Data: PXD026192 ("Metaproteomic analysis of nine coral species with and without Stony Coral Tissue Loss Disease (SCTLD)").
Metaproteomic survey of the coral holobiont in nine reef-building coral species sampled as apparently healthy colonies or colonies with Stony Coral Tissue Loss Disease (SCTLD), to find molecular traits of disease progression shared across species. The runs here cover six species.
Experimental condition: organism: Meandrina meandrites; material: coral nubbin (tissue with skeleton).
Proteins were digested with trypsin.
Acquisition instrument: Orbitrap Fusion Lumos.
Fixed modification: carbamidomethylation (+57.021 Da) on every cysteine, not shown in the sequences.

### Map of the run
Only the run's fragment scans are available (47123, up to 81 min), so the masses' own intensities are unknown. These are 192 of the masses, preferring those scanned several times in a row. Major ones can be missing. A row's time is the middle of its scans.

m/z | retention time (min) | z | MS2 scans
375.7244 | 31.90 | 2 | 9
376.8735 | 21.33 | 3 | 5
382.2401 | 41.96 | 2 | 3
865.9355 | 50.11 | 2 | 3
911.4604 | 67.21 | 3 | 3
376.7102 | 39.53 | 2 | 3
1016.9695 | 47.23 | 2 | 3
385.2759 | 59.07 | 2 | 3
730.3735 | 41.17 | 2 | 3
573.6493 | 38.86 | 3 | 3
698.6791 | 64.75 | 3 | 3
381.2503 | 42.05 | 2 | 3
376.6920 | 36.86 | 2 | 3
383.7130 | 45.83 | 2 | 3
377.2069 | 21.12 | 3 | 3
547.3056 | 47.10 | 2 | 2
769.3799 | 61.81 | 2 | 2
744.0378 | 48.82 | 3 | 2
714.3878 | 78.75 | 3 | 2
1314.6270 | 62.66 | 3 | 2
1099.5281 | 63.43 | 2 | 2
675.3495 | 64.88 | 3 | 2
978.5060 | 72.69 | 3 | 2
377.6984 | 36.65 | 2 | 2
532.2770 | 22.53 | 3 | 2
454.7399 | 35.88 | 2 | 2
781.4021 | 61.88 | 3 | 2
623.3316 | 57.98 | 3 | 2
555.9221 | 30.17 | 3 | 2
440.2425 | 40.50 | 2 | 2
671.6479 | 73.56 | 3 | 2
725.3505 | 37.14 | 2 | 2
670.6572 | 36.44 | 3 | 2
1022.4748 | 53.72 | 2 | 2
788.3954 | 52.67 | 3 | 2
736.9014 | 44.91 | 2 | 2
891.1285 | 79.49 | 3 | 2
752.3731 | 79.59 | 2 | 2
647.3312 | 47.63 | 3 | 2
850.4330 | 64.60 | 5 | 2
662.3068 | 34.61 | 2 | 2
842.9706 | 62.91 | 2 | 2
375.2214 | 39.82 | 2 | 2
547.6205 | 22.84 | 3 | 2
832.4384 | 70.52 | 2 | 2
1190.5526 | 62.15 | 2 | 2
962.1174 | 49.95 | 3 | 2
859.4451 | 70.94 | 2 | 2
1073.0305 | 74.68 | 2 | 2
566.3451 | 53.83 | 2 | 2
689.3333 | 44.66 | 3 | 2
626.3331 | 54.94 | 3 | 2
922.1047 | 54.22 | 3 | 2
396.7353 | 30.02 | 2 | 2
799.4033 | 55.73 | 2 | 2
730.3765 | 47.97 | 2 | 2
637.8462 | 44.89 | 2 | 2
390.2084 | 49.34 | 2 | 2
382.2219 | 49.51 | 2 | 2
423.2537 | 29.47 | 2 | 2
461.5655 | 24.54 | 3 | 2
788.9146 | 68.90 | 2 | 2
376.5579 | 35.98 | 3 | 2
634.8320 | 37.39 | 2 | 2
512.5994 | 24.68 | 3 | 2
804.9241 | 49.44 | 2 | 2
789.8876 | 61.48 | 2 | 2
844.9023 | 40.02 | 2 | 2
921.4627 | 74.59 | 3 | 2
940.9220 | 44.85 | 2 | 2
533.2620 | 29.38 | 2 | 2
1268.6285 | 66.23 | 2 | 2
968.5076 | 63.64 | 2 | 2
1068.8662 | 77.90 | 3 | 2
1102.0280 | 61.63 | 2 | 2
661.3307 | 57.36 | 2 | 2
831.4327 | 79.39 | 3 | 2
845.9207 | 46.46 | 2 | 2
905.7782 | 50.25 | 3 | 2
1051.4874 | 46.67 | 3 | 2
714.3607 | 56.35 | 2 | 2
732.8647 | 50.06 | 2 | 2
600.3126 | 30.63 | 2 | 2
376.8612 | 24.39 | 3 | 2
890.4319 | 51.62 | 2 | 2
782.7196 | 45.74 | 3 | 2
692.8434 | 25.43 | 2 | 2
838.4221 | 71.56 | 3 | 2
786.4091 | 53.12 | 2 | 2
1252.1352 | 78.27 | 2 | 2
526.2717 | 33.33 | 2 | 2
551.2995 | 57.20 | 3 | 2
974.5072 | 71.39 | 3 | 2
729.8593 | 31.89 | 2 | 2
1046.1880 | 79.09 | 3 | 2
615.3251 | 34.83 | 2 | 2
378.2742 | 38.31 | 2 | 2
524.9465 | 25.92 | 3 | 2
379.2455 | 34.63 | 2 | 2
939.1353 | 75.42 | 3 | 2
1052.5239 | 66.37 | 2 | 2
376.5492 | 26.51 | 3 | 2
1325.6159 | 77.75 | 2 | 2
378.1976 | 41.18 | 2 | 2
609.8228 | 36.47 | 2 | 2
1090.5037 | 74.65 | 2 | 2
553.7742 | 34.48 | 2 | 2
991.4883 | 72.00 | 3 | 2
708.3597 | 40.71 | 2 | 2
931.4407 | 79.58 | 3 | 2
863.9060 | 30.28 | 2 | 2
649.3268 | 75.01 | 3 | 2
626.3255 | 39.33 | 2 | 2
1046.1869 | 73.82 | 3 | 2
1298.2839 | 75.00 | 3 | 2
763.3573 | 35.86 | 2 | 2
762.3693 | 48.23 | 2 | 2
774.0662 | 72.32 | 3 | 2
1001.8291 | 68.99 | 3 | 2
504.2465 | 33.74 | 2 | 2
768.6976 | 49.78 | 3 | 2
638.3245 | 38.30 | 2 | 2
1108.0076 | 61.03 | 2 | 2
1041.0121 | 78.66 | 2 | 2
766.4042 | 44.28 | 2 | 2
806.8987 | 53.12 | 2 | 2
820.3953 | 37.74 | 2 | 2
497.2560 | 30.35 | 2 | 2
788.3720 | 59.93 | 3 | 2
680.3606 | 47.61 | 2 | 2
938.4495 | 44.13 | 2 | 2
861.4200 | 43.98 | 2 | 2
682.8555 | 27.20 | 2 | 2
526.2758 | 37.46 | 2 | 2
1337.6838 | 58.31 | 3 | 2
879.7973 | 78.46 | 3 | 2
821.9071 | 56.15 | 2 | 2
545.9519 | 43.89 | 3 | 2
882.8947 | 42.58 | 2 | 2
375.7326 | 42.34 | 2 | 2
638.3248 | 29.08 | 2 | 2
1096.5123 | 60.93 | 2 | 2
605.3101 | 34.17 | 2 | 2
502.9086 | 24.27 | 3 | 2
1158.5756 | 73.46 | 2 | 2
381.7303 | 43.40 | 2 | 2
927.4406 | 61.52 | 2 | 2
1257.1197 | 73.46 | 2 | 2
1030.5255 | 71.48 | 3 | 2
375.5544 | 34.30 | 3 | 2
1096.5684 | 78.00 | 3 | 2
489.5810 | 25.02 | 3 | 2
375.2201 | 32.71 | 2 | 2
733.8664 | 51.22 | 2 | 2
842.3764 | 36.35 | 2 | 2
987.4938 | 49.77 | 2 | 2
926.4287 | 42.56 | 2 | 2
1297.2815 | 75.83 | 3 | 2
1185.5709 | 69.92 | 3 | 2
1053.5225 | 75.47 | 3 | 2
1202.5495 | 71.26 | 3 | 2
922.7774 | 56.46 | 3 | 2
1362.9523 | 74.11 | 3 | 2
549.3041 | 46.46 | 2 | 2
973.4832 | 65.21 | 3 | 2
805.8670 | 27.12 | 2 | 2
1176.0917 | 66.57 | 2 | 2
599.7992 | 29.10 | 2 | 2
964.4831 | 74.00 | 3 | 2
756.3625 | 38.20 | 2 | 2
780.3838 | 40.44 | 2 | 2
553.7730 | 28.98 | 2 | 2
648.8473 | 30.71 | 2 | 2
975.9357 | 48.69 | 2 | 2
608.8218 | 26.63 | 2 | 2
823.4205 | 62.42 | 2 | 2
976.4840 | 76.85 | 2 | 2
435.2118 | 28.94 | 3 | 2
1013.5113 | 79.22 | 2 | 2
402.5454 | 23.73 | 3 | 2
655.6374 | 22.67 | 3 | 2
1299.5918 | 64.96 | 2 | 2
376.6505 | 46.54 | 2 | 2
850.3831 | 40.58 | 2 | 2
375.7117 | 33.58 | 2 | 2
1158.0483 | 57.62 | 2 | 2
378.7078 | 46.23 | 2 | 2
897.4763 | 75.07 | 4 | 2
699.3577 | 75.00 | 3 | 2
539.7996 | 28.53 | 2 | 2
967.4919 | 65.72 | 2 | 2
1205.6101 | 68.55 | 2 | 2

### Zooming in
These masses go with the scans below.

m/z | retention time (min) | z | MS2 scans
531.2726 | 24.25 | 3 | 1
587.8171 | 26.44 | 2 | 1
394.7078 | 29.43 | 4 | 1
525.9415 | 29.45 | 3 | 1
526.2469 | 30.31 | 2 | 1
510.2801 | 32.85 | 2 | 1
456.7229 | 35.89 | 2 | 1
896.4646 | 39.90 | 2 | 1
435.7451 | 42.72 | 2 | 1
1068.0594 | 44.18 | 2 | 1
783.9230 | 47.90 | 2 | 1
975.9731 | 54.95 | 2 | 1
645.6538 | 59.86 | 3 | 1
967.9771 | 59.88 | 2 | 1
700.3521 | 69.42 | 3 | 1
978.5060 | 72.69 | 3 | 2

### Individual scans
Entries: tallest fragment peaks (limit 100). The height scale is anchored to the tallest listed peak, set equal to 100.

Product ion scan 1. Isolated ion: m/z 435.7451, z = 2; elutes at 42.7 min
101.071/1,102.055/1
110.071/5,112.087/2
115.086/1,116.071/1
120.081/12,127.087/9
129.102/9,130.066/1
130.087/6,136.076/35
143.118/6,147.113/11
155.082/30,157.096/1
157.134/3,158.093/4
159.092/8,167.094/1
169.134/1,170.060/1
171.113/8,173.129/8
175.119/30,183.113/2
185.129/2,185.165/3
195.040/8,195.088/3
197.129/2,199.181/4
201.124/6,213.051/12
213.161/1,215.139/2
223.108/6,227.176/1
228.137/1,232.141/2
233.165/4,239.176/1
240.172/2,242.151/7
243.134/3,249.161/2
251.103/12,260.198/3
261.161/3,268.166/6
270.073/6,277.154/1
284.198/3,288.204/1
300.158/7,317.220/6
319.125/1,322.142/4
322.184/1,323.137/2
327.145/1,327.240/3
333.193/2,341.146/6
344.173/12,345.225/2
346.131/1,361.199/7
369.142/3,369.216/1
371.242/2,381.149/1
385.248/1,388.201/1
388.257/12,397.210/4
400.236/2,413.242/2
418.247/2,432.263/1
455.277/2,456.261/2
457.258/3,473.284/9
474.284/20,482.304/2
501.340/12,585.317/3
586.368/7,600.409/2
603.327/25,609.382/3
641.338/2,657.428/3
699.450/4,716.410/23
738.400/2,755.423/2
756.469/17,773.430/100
Plausible peptides: {"PGLEIWR": 0.99}
Ions assigned: 175.119 [y1]; 361.199 [y2]; 474.284 [y3]; 603.327 [y4]; 716.410 [y5]; 773.430 [y6]; 155.082 [b2]; 268.166 [b3]; 397.210 [b4]; 158.093 [y1-NH3]; 344.173 [y2-NH3]; 457.258 [y3-NH3]; 585.317 [y4-H2O]; 755.423 [y6-H2O]; 127.087 [a2]; 240.172 [a3]; 369.216 [a4]; 143.118 [int. GL-CO]; 171.113 [int. GL]; 215.139 [int. LE-CO]; 243.134 [int. LE]; 300.158 [int. GLE]; 413.242 [int. GLEI]; 102.055 [E immonium]; 112.087 [R-NH3 immonium]; 159.092 [W immonium]

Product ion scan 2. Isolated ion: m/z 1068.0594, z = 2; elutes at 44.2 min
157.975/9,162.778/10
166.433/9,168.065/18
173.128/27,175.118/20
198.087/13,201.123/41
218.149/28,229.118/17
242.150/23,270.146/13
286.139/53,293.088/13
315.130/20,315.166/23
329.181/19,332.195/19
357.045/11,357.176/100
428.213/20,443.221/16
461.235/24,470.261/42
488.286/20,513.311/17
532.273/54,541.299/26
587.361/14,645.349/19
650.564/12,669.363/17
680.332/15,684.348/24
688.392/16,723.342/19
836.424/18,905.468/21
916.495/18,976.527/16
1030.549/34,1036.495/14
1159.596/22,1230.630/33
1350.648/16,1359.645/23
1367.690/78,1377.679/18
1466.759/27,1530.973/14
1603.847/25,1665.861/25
Plausible peptides: {"DIGAIAQVHAENGTLIAENAK": 0.99}
Ions assigned: 218.149 [y2]; 332.195 [y3]; 461.235 [y4]; 532.273 [y5]; 645.349 [y6]; 1030.549 [y10]; 1159.596 [y11]; 1230.630 [y12]; 1367.690 [y13]; 684.348 [y13++]; 1466.759 [y14]; 1665.861 [y16]; 229.118 [b2]; 286.139 [b3]; 357.176 [b4]; 470.261 [b5]; 541.299 [b6]; 669.363 [b7]; 976.527 [b10]; 1377.679 [b14]; 1603.847 [b16]; 315.166 [y3-NH3]; 443.221 [y4-H2O]; 1350.648 [y13-NH3]; 1359.645 [b14-H2O]; 680.332 [b14-H2O++]; 201.123 [a2]; 329.181 [a4]; 242.150 [int. IGA]; 315.130 [int. AEN]; 428.213 [int. IAEN]

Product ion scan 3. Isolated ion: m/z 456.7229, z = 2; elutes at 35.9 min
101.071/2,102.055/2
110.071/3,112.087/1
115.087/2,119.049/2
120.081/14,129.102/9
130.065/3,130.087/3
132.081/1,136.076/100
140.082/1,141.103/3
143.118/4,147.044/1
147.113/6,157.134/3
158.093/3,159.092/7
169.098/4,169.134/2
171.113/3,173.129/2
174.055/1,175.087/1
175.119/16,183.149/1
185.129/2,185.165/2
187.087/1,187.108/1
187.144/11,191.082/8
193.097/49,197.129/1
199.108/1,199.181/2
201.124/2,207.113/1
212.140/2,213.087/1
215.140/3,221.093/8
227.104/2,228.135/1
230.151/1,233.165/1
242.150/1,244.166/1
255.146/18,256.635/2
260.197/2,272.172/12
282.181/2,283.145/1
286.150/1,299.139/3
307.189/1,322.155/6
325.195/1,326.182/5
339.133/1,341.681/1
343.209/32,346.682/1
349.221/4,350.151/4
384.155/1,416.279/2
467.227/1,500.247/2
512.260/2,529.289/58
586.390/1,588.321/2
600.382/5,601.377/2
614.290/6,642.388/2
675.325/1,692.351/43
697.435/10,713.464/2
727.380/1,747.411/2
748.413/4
Plausible peptides: {"GYYWAPR": 0.95}
Ions assigned: 175.119 [y1]; 272.172 [y2]; 343.209 [y3]; 529.289 [y4]; 692.351 [y5]; 346.682 [y5++]; 221.093 [b2]; 384.155 [b3]; 158.093 [y1-NH3]; 255.146 [y2-NH3]; 326.182 [y3-NH3]; 512.260 [y4-NH3]; 256.635 [y4-NH3++]; 675.325 [y5-NH3]; 193.097 [a2]; 141.103 [int. AP-CO]; 169.098 [int. AP]; 322.155 [int. YW-CO]; 350.151 [int. YW]; 112.087 [R-NH3 immonium]; 136.076 [Y immonium]; 159.092 [W immonium]

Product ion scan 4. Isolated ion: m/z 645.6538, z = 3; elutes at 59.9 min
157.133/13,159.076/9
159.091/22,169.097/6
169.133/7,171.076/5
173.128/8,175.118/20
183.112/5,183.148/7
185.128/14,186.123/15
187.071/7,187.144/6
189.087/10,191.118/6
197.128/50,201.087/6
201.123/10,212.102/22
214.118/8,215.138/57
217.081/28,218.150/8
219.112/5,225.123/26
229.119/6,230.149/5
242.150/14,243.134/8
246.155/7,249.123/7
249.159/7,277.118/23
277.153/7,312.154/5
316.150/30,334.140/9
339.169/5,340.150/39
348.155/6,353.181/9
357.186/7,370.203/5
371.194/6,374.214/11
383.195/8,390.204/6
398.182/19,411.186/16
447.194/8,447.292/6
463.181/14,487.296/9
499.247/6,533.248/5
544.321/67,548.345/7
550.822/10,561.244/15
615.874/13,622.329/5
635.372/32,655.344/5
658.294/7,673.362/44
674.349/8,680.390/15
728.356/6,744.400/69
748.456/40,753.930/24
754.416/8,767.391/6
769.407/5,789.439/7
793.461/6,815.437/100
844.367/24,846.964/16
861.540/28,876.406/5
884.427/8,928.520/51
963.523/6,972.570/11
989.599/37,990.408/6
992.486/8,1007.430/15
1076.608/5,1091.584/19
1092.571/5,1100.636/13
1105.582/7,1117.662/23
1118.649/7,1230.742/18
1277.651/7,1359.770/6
Plausible peptides: {"TDVMPNWYIAAEGLQAR": 0.99}
Ions assigned: 175.118 [y1]; 246.155 [y2]; 374.214 [y3]; 487.296 [y4]; 544.321 [y5]; 673.362 [y6]; 744.400 [y7]; 815.437 [y8]; 928.520 [y9]; 1091.584 [y10]; 1277.651 [y11]; 217.081 [b2]; 316.150 [b3]; 447.194 [b4]; 844.367 [b7]; 1007.430 [b8]; 357.186 [y3-NH3]; 655.344 [y6-H2O]; 990.408 [b8-NH3]; 189.087 [a2]; 371.194 [int. AEGL]; 398.182 [int. PNW]; 561.244 [int. PNWY]; 159.091 [W immonium]

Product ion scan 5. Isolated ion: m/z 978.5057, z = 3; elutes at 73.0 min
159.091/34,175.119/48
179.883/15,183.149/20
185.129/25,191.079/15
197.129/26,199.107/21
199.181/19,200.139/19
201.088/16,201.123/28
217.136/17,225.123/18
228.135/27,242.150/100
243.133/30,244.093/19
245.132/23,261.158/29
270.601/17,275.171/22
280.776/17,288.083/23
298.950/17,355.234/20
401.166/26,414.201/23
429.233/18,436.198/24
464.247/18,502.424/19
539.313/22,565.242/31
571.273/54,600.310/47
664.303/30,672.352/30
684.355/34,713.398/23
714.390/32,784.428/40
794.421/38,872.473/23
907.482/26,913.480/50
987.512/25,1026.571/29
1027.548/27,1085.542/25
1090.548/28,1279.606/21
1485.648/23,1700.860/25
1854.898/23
Plausible peptides: unknown

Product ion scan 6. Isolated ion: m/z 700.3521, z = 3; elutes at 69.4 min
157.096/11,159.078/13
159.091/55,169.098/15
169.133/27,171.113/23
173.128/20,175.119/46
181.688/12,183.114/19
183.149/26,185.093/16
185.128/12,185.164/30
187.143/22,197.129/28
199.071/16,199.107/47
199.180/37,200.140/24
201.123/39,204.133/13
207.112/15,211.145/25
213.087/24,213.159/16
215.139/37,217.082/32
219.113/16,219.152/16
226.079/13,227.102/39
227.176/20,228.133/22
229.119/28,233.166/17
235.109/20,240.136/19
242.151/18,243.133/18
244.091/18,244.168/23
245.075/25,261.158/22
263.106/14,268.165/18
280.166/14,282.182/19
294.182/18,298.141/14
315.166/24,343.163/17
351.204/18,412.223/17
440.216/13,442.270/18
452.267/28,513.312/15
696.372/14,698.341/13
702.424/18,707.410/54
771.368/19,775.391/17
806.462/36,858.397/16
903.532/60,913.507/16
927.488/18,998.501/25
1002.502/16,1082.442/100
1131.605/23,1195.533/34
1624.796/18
Plausible peptides: not identified

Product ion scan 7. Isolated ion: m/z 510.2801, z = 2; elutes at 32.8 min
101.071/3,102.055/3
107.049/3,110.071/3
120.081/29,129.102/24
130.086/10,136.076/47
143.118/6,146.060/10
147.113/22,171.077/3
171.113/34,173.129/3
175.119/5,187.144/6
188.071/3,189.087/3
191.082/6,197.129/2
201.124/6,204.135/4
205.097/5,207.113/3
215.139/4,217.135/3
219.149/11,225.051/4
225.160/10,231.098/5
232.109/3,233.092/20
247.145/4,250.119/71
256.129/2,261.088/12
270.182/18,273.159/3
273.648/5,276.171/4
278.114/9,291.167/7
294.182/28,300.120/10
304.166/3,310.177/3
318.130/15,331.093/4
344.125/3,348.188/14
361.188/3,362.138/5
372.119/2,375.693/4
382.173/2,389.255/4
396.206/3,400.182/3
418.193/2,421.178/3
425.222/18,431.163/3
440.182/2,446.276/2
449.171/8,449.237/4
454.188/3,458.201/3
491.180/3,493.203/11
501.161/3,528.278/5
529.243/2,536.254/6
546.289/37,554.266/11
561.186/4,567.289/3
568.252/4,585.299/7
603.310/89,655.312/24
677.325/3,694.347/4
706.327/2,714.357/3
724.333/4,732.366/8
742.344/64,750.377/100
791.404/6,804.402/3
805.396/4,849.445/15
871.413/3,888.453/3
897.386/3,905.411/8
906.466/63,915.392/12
Plausible peptides: {"IGVFGPTGSGK": 0.99}
Ions assigned: 147.113 [y1]; 204.135 [y2]; 291.167 [y3]; 348.188 [y4]; 449.237 [y5]; 546.289 [y6]; 273.648 [y6++]; 603.310 [y7]; 750.377 [y8]; 375.693 [y8++]; 849.445 [y9]; 906.466 [y10]; 171.113 [b2]; 270.182 [b3]; 129.102 [y1-H2O]; 130.086 [y1-NH3]; 273.159 [y3-H2O]; 528.278 [y6-H2O]; 585.299 [y7-H2O]; 732.366 [y8-H2O]; 888.453 [y10-H2O]; 143.118 [a2]; 205.097 [int. FG]; 219.149 [int. VF-CO]; 247.145 [int. VF]; 256.129 [int. GPT]; 304.166 [int. GVF]; 361.188 [int. GVFG]; 400.182 [int. PTGSG]; 120.081 [F immonium]

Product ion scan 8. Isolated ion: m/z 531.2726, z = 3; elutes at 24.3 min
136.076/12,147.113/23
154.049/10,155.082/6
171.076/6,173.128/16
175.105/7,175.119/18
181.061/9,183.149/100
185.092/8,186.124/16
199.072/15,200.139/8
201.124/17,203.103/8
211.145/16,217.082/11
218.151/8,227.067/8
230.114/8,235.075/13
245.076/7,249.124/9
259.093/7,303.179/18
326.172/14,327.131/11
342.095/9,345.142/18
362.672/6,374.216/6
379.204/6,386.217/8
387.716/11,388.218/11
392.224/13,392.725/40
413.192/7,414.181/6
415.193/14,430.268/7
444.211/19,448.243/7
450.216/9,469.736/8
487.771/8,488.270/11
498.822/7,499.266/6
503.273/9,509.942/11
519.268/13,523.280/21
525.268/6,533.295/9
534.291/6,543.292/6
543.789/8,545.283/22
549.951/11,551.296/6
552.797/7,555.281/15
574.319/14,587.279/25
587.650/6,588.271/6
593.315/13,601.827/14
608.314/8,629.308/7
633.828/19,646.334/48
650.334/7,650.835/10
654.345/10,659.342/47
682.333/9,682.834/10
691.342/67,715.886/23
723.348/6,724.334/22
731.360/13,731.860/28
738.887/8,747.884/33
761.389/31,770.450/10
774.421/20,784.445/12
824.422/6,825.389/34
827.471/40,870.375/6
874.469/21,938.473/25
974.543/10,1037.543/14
Plausible peptides: {"PIDTQVITHHM[+15.9949]QR": 0.99}
Ions assigned: 175.119 [y1]; 303.179 [y2]; 450.216 [y3]; 587.279 [y4]; 724.334 [y5]; 362.672 [y5++]; 825.389 [y6]; 413.192 [y6++]; 938.473 [y7]; 469.736 [y7++]; 1037.543 [y8]; 519.268 [y8++]; 633.828 [y10++]; 691.342 [y11++]; 747.884 [y12++]; 211.145 [b2]; 326.172 [b3]; 555.281 [b5]; 654.345 [b6]; 503.273 [b9++]; 386.217 [y3-CH4SO]; 523.280 [y4-CH4SO]; 761.389 [y6-CH4SO]; 874.469 [y7-CH4SO]; 601.827 [y10-CH4SO++]; 659.342 [y11-CH4SO++]; 682.333 [y11-H2O++]; 682.834 [y11-NH3++]; 715.886 [y12-CH4SO++]; 738.887 [y12-H2O++]; 183.149 [a2]; 509.942 [parent-CH4SO+++]; 525.268 [parent-H2O+++]; 327.131 [int. DTQ-H2O]; 345.142 [int. DTQ]; 444.211 [int. DTQV]

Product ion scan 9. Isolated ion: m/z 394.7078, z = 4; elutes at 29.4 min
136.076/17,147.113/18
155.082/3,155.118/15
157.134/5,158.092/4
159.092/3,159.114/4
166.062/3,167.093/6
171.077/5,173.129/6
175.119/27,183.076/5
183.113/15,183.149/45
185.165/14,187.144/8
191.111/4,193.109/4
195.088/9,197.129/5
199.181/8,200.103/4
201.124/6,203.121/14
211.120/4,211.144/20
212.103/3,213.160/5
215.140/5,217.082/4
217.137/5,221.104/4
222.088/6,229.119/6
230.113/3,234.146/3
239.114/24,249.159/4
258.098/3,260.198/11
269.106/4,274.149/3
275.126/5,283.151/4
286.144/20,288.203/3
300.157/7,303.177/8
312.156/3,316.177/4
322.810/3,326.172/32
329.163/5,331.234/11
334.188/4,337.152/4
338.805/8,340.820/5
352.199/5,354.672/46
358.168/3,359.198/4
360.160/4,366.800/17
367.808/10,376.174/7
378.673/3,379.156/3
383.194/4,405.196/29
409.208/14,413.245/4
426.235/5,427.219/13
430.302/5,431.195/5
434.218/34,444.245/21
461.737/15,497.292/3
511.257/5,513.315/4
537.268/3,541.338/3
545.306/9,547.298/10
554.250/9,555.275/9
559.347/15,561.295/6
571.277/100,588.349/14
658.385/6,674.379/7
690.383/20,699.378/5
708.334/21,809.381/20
Against scan 8, the neutral mass is about 15.99 Da lighter. Recurring here: scan 8's b2, b3, b5, y1 and y2. Moved by the same mass, divided by the ion's charge: that scan's y3 to 434.218, y4 to 571.277, y5 to 708.334, y5++ to 354.672, y6 to 809.381.
Plausible peptides: {"PIDTQVITHHMQR": 0.99}
Ions assigned: 175.119 [y1]; 303.177 [y2]; 434.218 [y3]; 571.277 [y4]; 286.144 [y4++]; 708.334 [y5]; 354.672 [y5++]; 809.381 [y6]; 405.196 [y6++]; 461.737 [y7++]; 211.144 [b2]; 326.172 [b3]; 427.219 [b4]; 555.275 [b5]; 158.092 [y1-NH3]; 554.250 [y4-NH3]; 409.208 [b4-H2O]; 537.268 [b5-H2O]; 183.149 [a2]; 185.165 [int. VI-CO]; 187.144 [int. IT-CO]; 197.129 [int. IT-H2O]; 201.124 [int. ID-CO]; 211.120 [int. TH-CO]; 212.103 [int. TQ-H2O]; 213.160 [int. VI]; 215.140 [int. IT]; 217.082 [int. DT]; 221.104 [int. TH-H2O]; 229.119 [int. ID]; 230.113 [int. TQ]; 239.114 [int. TH]; 269.106 [int. HM]; 275.126 [int. HH]; 334.188 [int. ITH-H2O]; 352.199 [int. ITH]; 376.174 [int. THH]

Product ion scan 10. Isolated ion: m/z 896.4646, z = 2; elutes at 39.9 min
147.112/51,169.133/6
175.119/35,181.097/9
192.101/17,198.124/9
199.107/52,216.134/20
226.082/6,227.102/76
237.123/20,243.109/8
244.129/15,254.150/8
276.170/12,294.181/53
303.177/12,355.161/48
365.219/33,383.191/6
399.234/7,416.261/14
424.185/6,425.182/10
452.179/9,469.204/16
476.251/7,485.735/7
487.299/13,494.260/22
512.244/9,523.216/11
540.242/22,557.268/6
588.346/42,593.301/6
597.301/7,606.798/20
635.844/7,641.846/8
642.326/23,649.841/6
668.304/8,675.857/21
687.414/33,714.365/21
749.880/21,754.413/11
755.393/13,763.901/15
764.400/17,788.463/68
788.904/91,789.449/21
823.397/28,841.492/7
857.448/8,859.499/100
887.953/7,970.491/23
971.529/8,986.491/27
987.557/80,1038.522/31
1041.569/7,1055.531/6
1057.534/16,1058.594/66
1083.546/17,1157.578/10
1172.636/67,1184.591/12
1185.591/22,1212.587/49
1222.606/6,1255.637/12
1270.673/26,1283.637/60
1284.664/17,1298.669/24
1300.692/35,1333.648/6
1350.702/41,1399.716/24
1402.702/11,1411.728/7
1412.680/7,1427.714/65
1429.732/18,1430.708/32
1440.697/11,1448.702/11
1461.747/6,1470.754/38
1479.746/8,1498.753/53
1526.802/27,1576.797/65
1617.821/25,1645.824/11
Plausible peptides: no confident match

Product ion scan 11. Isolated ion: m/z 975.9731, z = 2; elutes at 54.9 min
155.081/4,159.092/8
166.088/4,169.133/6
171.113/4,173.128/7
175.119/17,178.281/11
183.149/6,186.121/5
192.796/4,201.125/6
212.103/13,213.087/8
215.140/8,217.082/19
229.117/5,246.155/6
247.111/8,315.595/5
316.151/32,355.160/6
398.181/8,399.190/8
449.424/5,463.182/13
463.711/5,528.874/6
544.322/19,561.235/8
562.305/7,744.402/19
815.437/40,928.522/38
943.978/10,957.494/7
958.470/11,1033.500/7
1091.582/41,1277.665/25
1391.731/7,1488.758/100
Compared with scan 4, the neutral mass is about 15.99 Da heavier. The peaks in common include that scan's y1, y2, y5, y7, y8, y9, y10 and y11. Moved by the same mass: scan 4's b4 to 463.182.
Plausible peptides: {"TDVM[+15.9949]PNWYIAAEGLQAR": 0.99}
Ions assigned: 175.119 [y1]; 246.155 [y2]; 544.322 [y5]; 744.402 [y7]; 815.437 [y8]; 928.522 [y9]; 1091.582 [y10]; 1277.665 [y11]; 1488.758 [y13]; 217.082 [b2]; 316.151 [b3]; 463.182 [b4]; 399.190 [b4-CH4SO]; 943.978 [parent-CH4SO++]; 171.113 [int. GL]; 212.103 [int. PN]; 247.111 [int. VM[+15.9949]]; 398.181 [int. PNW]; 159.092 [W immonium]

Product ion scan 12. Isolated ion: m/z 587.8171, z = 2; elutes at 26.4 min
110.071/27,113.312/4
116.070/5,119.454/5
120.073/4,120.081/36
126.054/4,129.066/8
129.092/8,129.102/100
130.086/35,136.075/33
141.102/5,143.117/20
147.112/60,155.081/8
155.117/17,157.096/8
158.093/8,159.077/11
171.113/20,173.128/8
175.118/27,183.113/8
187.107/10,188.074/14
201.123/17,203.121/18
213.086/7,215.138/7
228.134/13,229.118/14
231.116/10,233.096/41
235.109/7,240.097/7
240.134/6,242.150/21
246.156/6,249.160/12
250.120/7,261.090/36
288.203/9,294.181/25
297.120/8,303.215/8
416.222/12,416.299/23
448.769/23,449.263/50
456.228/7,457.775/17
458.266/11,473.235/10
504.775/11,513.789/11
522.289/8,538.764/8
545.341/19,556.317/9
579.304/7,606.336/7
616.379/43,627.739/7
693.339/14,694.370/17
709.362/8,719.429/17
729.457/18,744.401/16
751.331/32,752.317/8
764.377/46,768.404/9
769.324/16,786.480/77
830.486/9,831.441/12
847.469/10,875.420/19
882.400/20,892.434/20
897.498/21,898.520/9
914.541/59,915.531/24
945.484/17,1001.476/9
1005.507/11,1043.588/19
Plausible peptides: {"MEQGLAELRK": 0.99}
Ions assigned: 147.112 [y1]; 303.215 [y2]; 416.299 [y3]; 545.341 [y4]; 616.379 [y5]; 729.457 [y6]; 786.480 [y7]; 914.541 [y8]; 457.775 [y8++]; 1043.588 [y9]; 261.090 [b2]; 129.102 [y1-H2O]; 130.086 [y1-NH3]; 448.769 [y8-H2O++]; 449.263 [y8-NH3++]; 233.096 [a2]; 579.304 [parent-NH3++]; 242.150 [int. GLA]

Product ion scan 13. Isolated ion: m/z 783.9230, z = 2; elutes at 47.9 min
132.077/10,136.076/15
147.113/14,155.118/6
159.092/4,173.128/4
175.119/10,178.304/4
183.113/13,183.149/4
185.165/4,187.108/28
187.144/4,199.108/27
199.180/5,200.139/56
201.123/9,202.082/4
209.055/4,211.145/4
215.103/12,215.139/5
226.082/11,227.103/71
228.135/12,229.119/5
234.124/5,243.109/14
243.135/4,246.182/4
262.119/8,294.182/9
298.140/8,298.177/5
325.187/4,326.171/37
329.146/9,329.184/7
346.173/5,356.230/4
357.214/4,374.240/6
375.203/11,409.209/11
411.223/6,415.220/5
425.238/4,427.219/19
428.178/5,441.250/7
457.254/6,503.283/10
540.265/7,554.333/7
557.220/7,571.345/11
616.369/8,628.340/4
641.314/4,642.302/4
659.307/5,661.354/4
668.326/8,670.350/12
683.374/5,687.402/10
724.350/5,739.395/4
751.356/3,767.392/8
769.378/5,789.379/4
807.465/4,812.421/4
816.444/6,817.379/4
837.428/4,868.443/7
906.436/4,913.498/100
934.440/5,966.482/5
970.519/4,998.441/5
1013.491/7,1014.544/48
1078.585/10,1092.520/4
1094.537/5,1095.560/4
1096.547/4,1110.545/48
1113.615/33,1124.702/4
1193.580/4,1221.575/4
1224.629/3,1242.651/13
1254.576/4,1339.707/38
Plausible peptides: {"NLPEVTPEALEQVK": 0.99}
Ions assigned: 147.113 [y1]; 246.182 [y2]; 374.240 [y3]; 503.283 [y4]; 616.369 [y5]; 687.402 [y6]; 816.444 [y7]; 913.498 [y8]; 457.254 [y8++]; 1014.544 [y9]; 1113.615 [y10]; 1242.651 [y11]; 1339.707 [y12]; 670.350 [y12++]; 228.135 [b2]; 325.187 [b3]; 356.230 [y3-H2O]; 357.214 [y3-NH3]; 661.354 [y12-H2O++]; 934.440 [b9-NH3]; 200.139 [a2]; 298.140 [int. PEA]; 298.177 [int. VTP]; 326.171 [int. PEV]; 411.223 [int. PEAL]; 427.219 [int. PEVT]; 540.265 [int. PEALE]; 668.326 [int. PEALEQ]

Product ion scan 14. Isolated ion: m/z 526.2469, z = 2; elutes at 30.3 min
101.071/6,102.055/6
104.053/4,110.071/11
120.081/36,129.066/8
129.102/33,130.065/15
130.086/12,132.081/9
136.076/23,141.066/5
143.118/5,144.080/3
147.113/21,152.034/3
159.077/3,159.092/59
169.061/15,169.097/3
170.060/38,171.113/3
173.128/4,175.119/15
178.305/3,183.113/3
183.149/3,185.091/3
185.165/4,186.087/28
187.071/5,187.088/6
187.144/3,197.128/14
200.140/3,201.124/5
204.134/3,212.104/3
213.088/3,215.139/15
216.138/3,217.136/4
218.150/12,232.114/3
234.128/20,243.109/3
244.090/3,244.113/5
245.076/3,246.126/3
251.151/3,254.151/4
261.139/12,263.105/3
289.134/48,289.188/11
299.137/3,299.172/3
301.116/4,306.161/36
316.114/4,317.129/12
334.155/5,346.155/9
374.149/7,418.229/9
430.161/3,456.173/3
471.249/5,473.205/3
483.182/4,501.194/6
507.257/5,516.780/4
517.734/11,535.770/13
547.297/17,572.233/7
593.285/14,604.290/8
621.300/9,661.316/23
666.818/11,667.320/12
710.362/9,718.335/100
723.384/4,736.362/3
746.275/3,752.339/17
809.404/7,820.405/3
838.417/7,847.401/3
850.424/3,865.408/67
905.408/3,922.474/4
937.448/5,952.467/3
Plausible peptides: {"WFGGGEEAAK": 0.99}
Ions assigned: 147.113 [y1]; 218.150 [y2]; 289.188 [y3]; 418.229 [y4]; 604.290 [y6]; 661.316 [y7]; 718.335 [y8]; 865.408 [y9]; 334.155 [b2]; 129.102 [y1-H2O]; 130.086 [y1-NH3]; 200.140 [y2-H2O]; 201.124 [y2-NH3]; 847.401 [y9-H2O]; 306.161 [a2]; 517.734 [parent-NH3++]; 301.116 [int. GGGE]; 316.114 [int. GEE]; 102.055 [E immonium]; 120.081 [F immonium]; 159.092 [W immonium]

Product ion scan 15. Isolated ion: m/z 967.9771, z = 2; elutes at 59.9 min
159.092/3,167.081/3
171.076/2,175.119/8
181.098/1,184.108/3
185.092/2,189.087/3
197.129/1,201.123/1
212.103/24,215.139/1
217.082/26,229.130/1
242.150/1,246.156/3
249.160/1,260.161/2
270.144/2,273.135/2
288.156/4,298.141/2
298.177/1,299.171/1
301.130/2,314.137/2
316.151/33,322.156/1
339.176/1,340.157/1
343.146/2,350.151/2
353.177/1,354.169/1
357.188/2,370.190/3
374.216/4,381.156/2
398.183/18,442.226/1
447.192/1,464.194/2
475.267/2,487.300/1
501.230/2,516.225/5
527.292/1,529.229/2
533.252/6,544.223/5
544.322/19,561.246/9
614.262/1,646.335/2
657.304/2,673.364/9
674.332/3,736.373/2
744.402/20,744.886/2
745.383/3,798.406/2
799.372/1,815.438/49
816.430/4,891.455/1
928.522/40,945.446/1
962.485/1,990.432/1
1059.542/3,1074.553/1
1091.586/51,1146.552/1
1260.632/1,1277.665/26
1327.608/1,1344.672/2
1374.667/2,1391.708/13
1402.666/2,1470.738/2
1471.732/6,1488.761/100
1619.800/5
The same neutral mass as scan 4, in a different charge state and at about the same time. Recurring here: scan 4's y4, y5, y6, y7, y8, y9, y10 and y11.
Plausible peptides: {"TDVMPNWYIAAEGLQAR": 0.99}
Ions assigned: 175.119 [y1]; 246.156 [y2]; 374.216 [y3]; 487.300 [y4]; 544.322 [y5]; 673.364 [y6]; 744.402 [y7]; 815.438 [y8]; 928.522 [y9]; 1091.586 [y10]; 1277.665 [y11]; 1391.708 [y12]; 1488.761 [y13]; 744.886 [y13++]; 1619.800 [y14]; 217.082 [b2]; 316.151 [b3]; 447.192 [b4]; 229.130 [y2-NH3]; 357.188 [y3-NH3]; 527.292 [y5-NH3]; 798.406 [y8-NH3]; 1074.553 [y10-NH3]; 1260.632 [y11-NH3]; 1470.738 [y13-H2O]; 1471.732 [y13-NH3]; 736.373 [y13-NH3++]; 298.141 [b3-H2O]; 189.087 [a2]; 288.156 [a3]; 184.108 [int. PN-CO]; 212.103 [int. PN]; 242.150 [int. LQ]; 273.135 [int. NW-CO]; 299.171 [int. GLQ]; 301.130 [int. NW]; 322.156 [int. WY-CO]; 343.146 [int. MPN]; 350.151 [int. WY]; 398.183 [int. PNW]; 464.194 [int. NWY]; 561.246 [int. PNWY]; 674.332 [int. PNWYI]; 159.092 [W immonium]; 745.383 [y13++ isotope]

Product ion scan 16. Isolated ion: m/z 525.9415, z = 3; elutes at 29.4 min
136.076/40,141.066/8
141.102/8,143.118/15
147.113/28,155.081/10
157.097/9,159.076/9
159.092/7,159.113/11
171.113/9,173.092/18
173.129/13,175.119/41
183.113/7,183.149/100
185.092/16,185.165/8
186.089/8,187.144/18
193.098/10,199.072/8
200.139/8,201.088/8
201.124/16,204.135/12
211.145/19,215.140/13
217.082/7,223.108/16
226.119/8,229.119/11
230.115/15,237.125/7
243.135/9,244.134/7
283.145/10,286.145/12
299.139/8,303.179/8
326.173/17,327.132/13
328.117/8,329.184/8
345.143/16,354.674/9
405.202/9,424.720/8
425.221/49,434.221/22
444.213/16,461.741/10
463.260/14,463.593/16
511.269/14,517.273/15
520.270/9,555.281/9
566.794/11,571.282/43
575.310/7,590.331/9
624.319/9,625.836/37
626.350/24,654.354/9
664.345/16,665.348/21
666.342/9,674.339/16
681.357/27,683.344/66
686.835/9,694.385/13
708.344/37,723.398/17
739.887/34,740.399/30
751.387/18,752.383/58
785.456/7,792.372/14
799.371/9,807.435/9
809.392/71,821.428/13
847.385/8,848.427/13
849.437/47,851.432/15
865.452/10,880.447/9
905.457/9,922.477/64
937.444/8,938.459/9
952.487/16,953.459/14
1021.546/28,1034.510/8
Same neutral mass as scan 9, in a different charge state and at about the same time. Recurring here: that scan's y3, y4, y4++, y5, y5++, y6, y6++ and y7++.
Plausible peptides: {"PIDTQVITHHMQR": 0.99}
Ions assigned: 175.119 [y1]; 303.179 [y2]; 434.221 [y3]; 571.282 [y4]; 286.145 [y4++]; 708.344 [y5]; 354.674 [y5++]; 809.392 [y6]; 405.202 [y6++]; 922.477 [y7]; 461.741 [y7++]; 1021.546 [y8]; 511.269 [y8++]; 575.310 [y9++]; 625.836 [y10++]; 683.344 [y11++]; 739.887 [y12++]; 211.145 [b2]; 326.173 [b3]; 555.281 [b5]; 654.354 [b6]; 792.372 [y6-NH3]; 905.457 [y7-NH3]; 566.794 [y9-NH3++]; 674.339 [y11-H2O++]; 183.149 [a2]; 520.270 [parent-NH3+++]; 187.144 [int. IT-CO]; 199.072 [int. DT-H2O]; 201.124 [int. ID-CO]; 215.140 [int. IT]; 217.082 [int. DT]; 229.119 [int. ID]; 230.115 [int. TQ]; 327.132 [int. DTQ-H2O]; 329.184 [int. TQV]; 345.143 [int. DTQ]; 444.213 [int. DTQV]

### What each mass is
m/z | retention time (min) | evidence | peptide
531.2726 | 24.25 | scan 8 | PIDTQVITHHM[+15.9949]QR
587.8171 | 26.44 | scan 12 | MEQGLAELRK
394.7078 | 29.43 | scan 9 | PIDTQVITHHMQR
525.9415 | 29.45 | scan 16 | PIDTQVITHHMQR
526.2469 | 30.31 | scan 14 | WFGGGEEAAK
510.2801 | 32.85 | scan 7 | IGVFGPTGSGK
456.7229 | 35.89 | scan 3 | GYYWAPR
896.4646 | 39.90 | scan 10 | unknown
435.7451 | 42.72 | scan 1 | PGLEIWR
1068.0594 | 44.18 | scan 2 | DIGAIAQVHAENGTLIAENAK
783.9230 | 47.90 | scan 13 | NLPEVTPEALEQVK
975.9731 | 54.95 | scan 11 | TDVM[+15.9949]PNWYIAAEGLQAR
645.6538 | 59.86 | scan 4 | TDVMPNWYIAAEGLQAR
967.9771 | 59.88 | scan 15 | TDVMPNWYIAAEGLQAR
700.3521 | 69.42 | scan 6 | unknown
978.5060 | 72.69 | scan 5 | unknown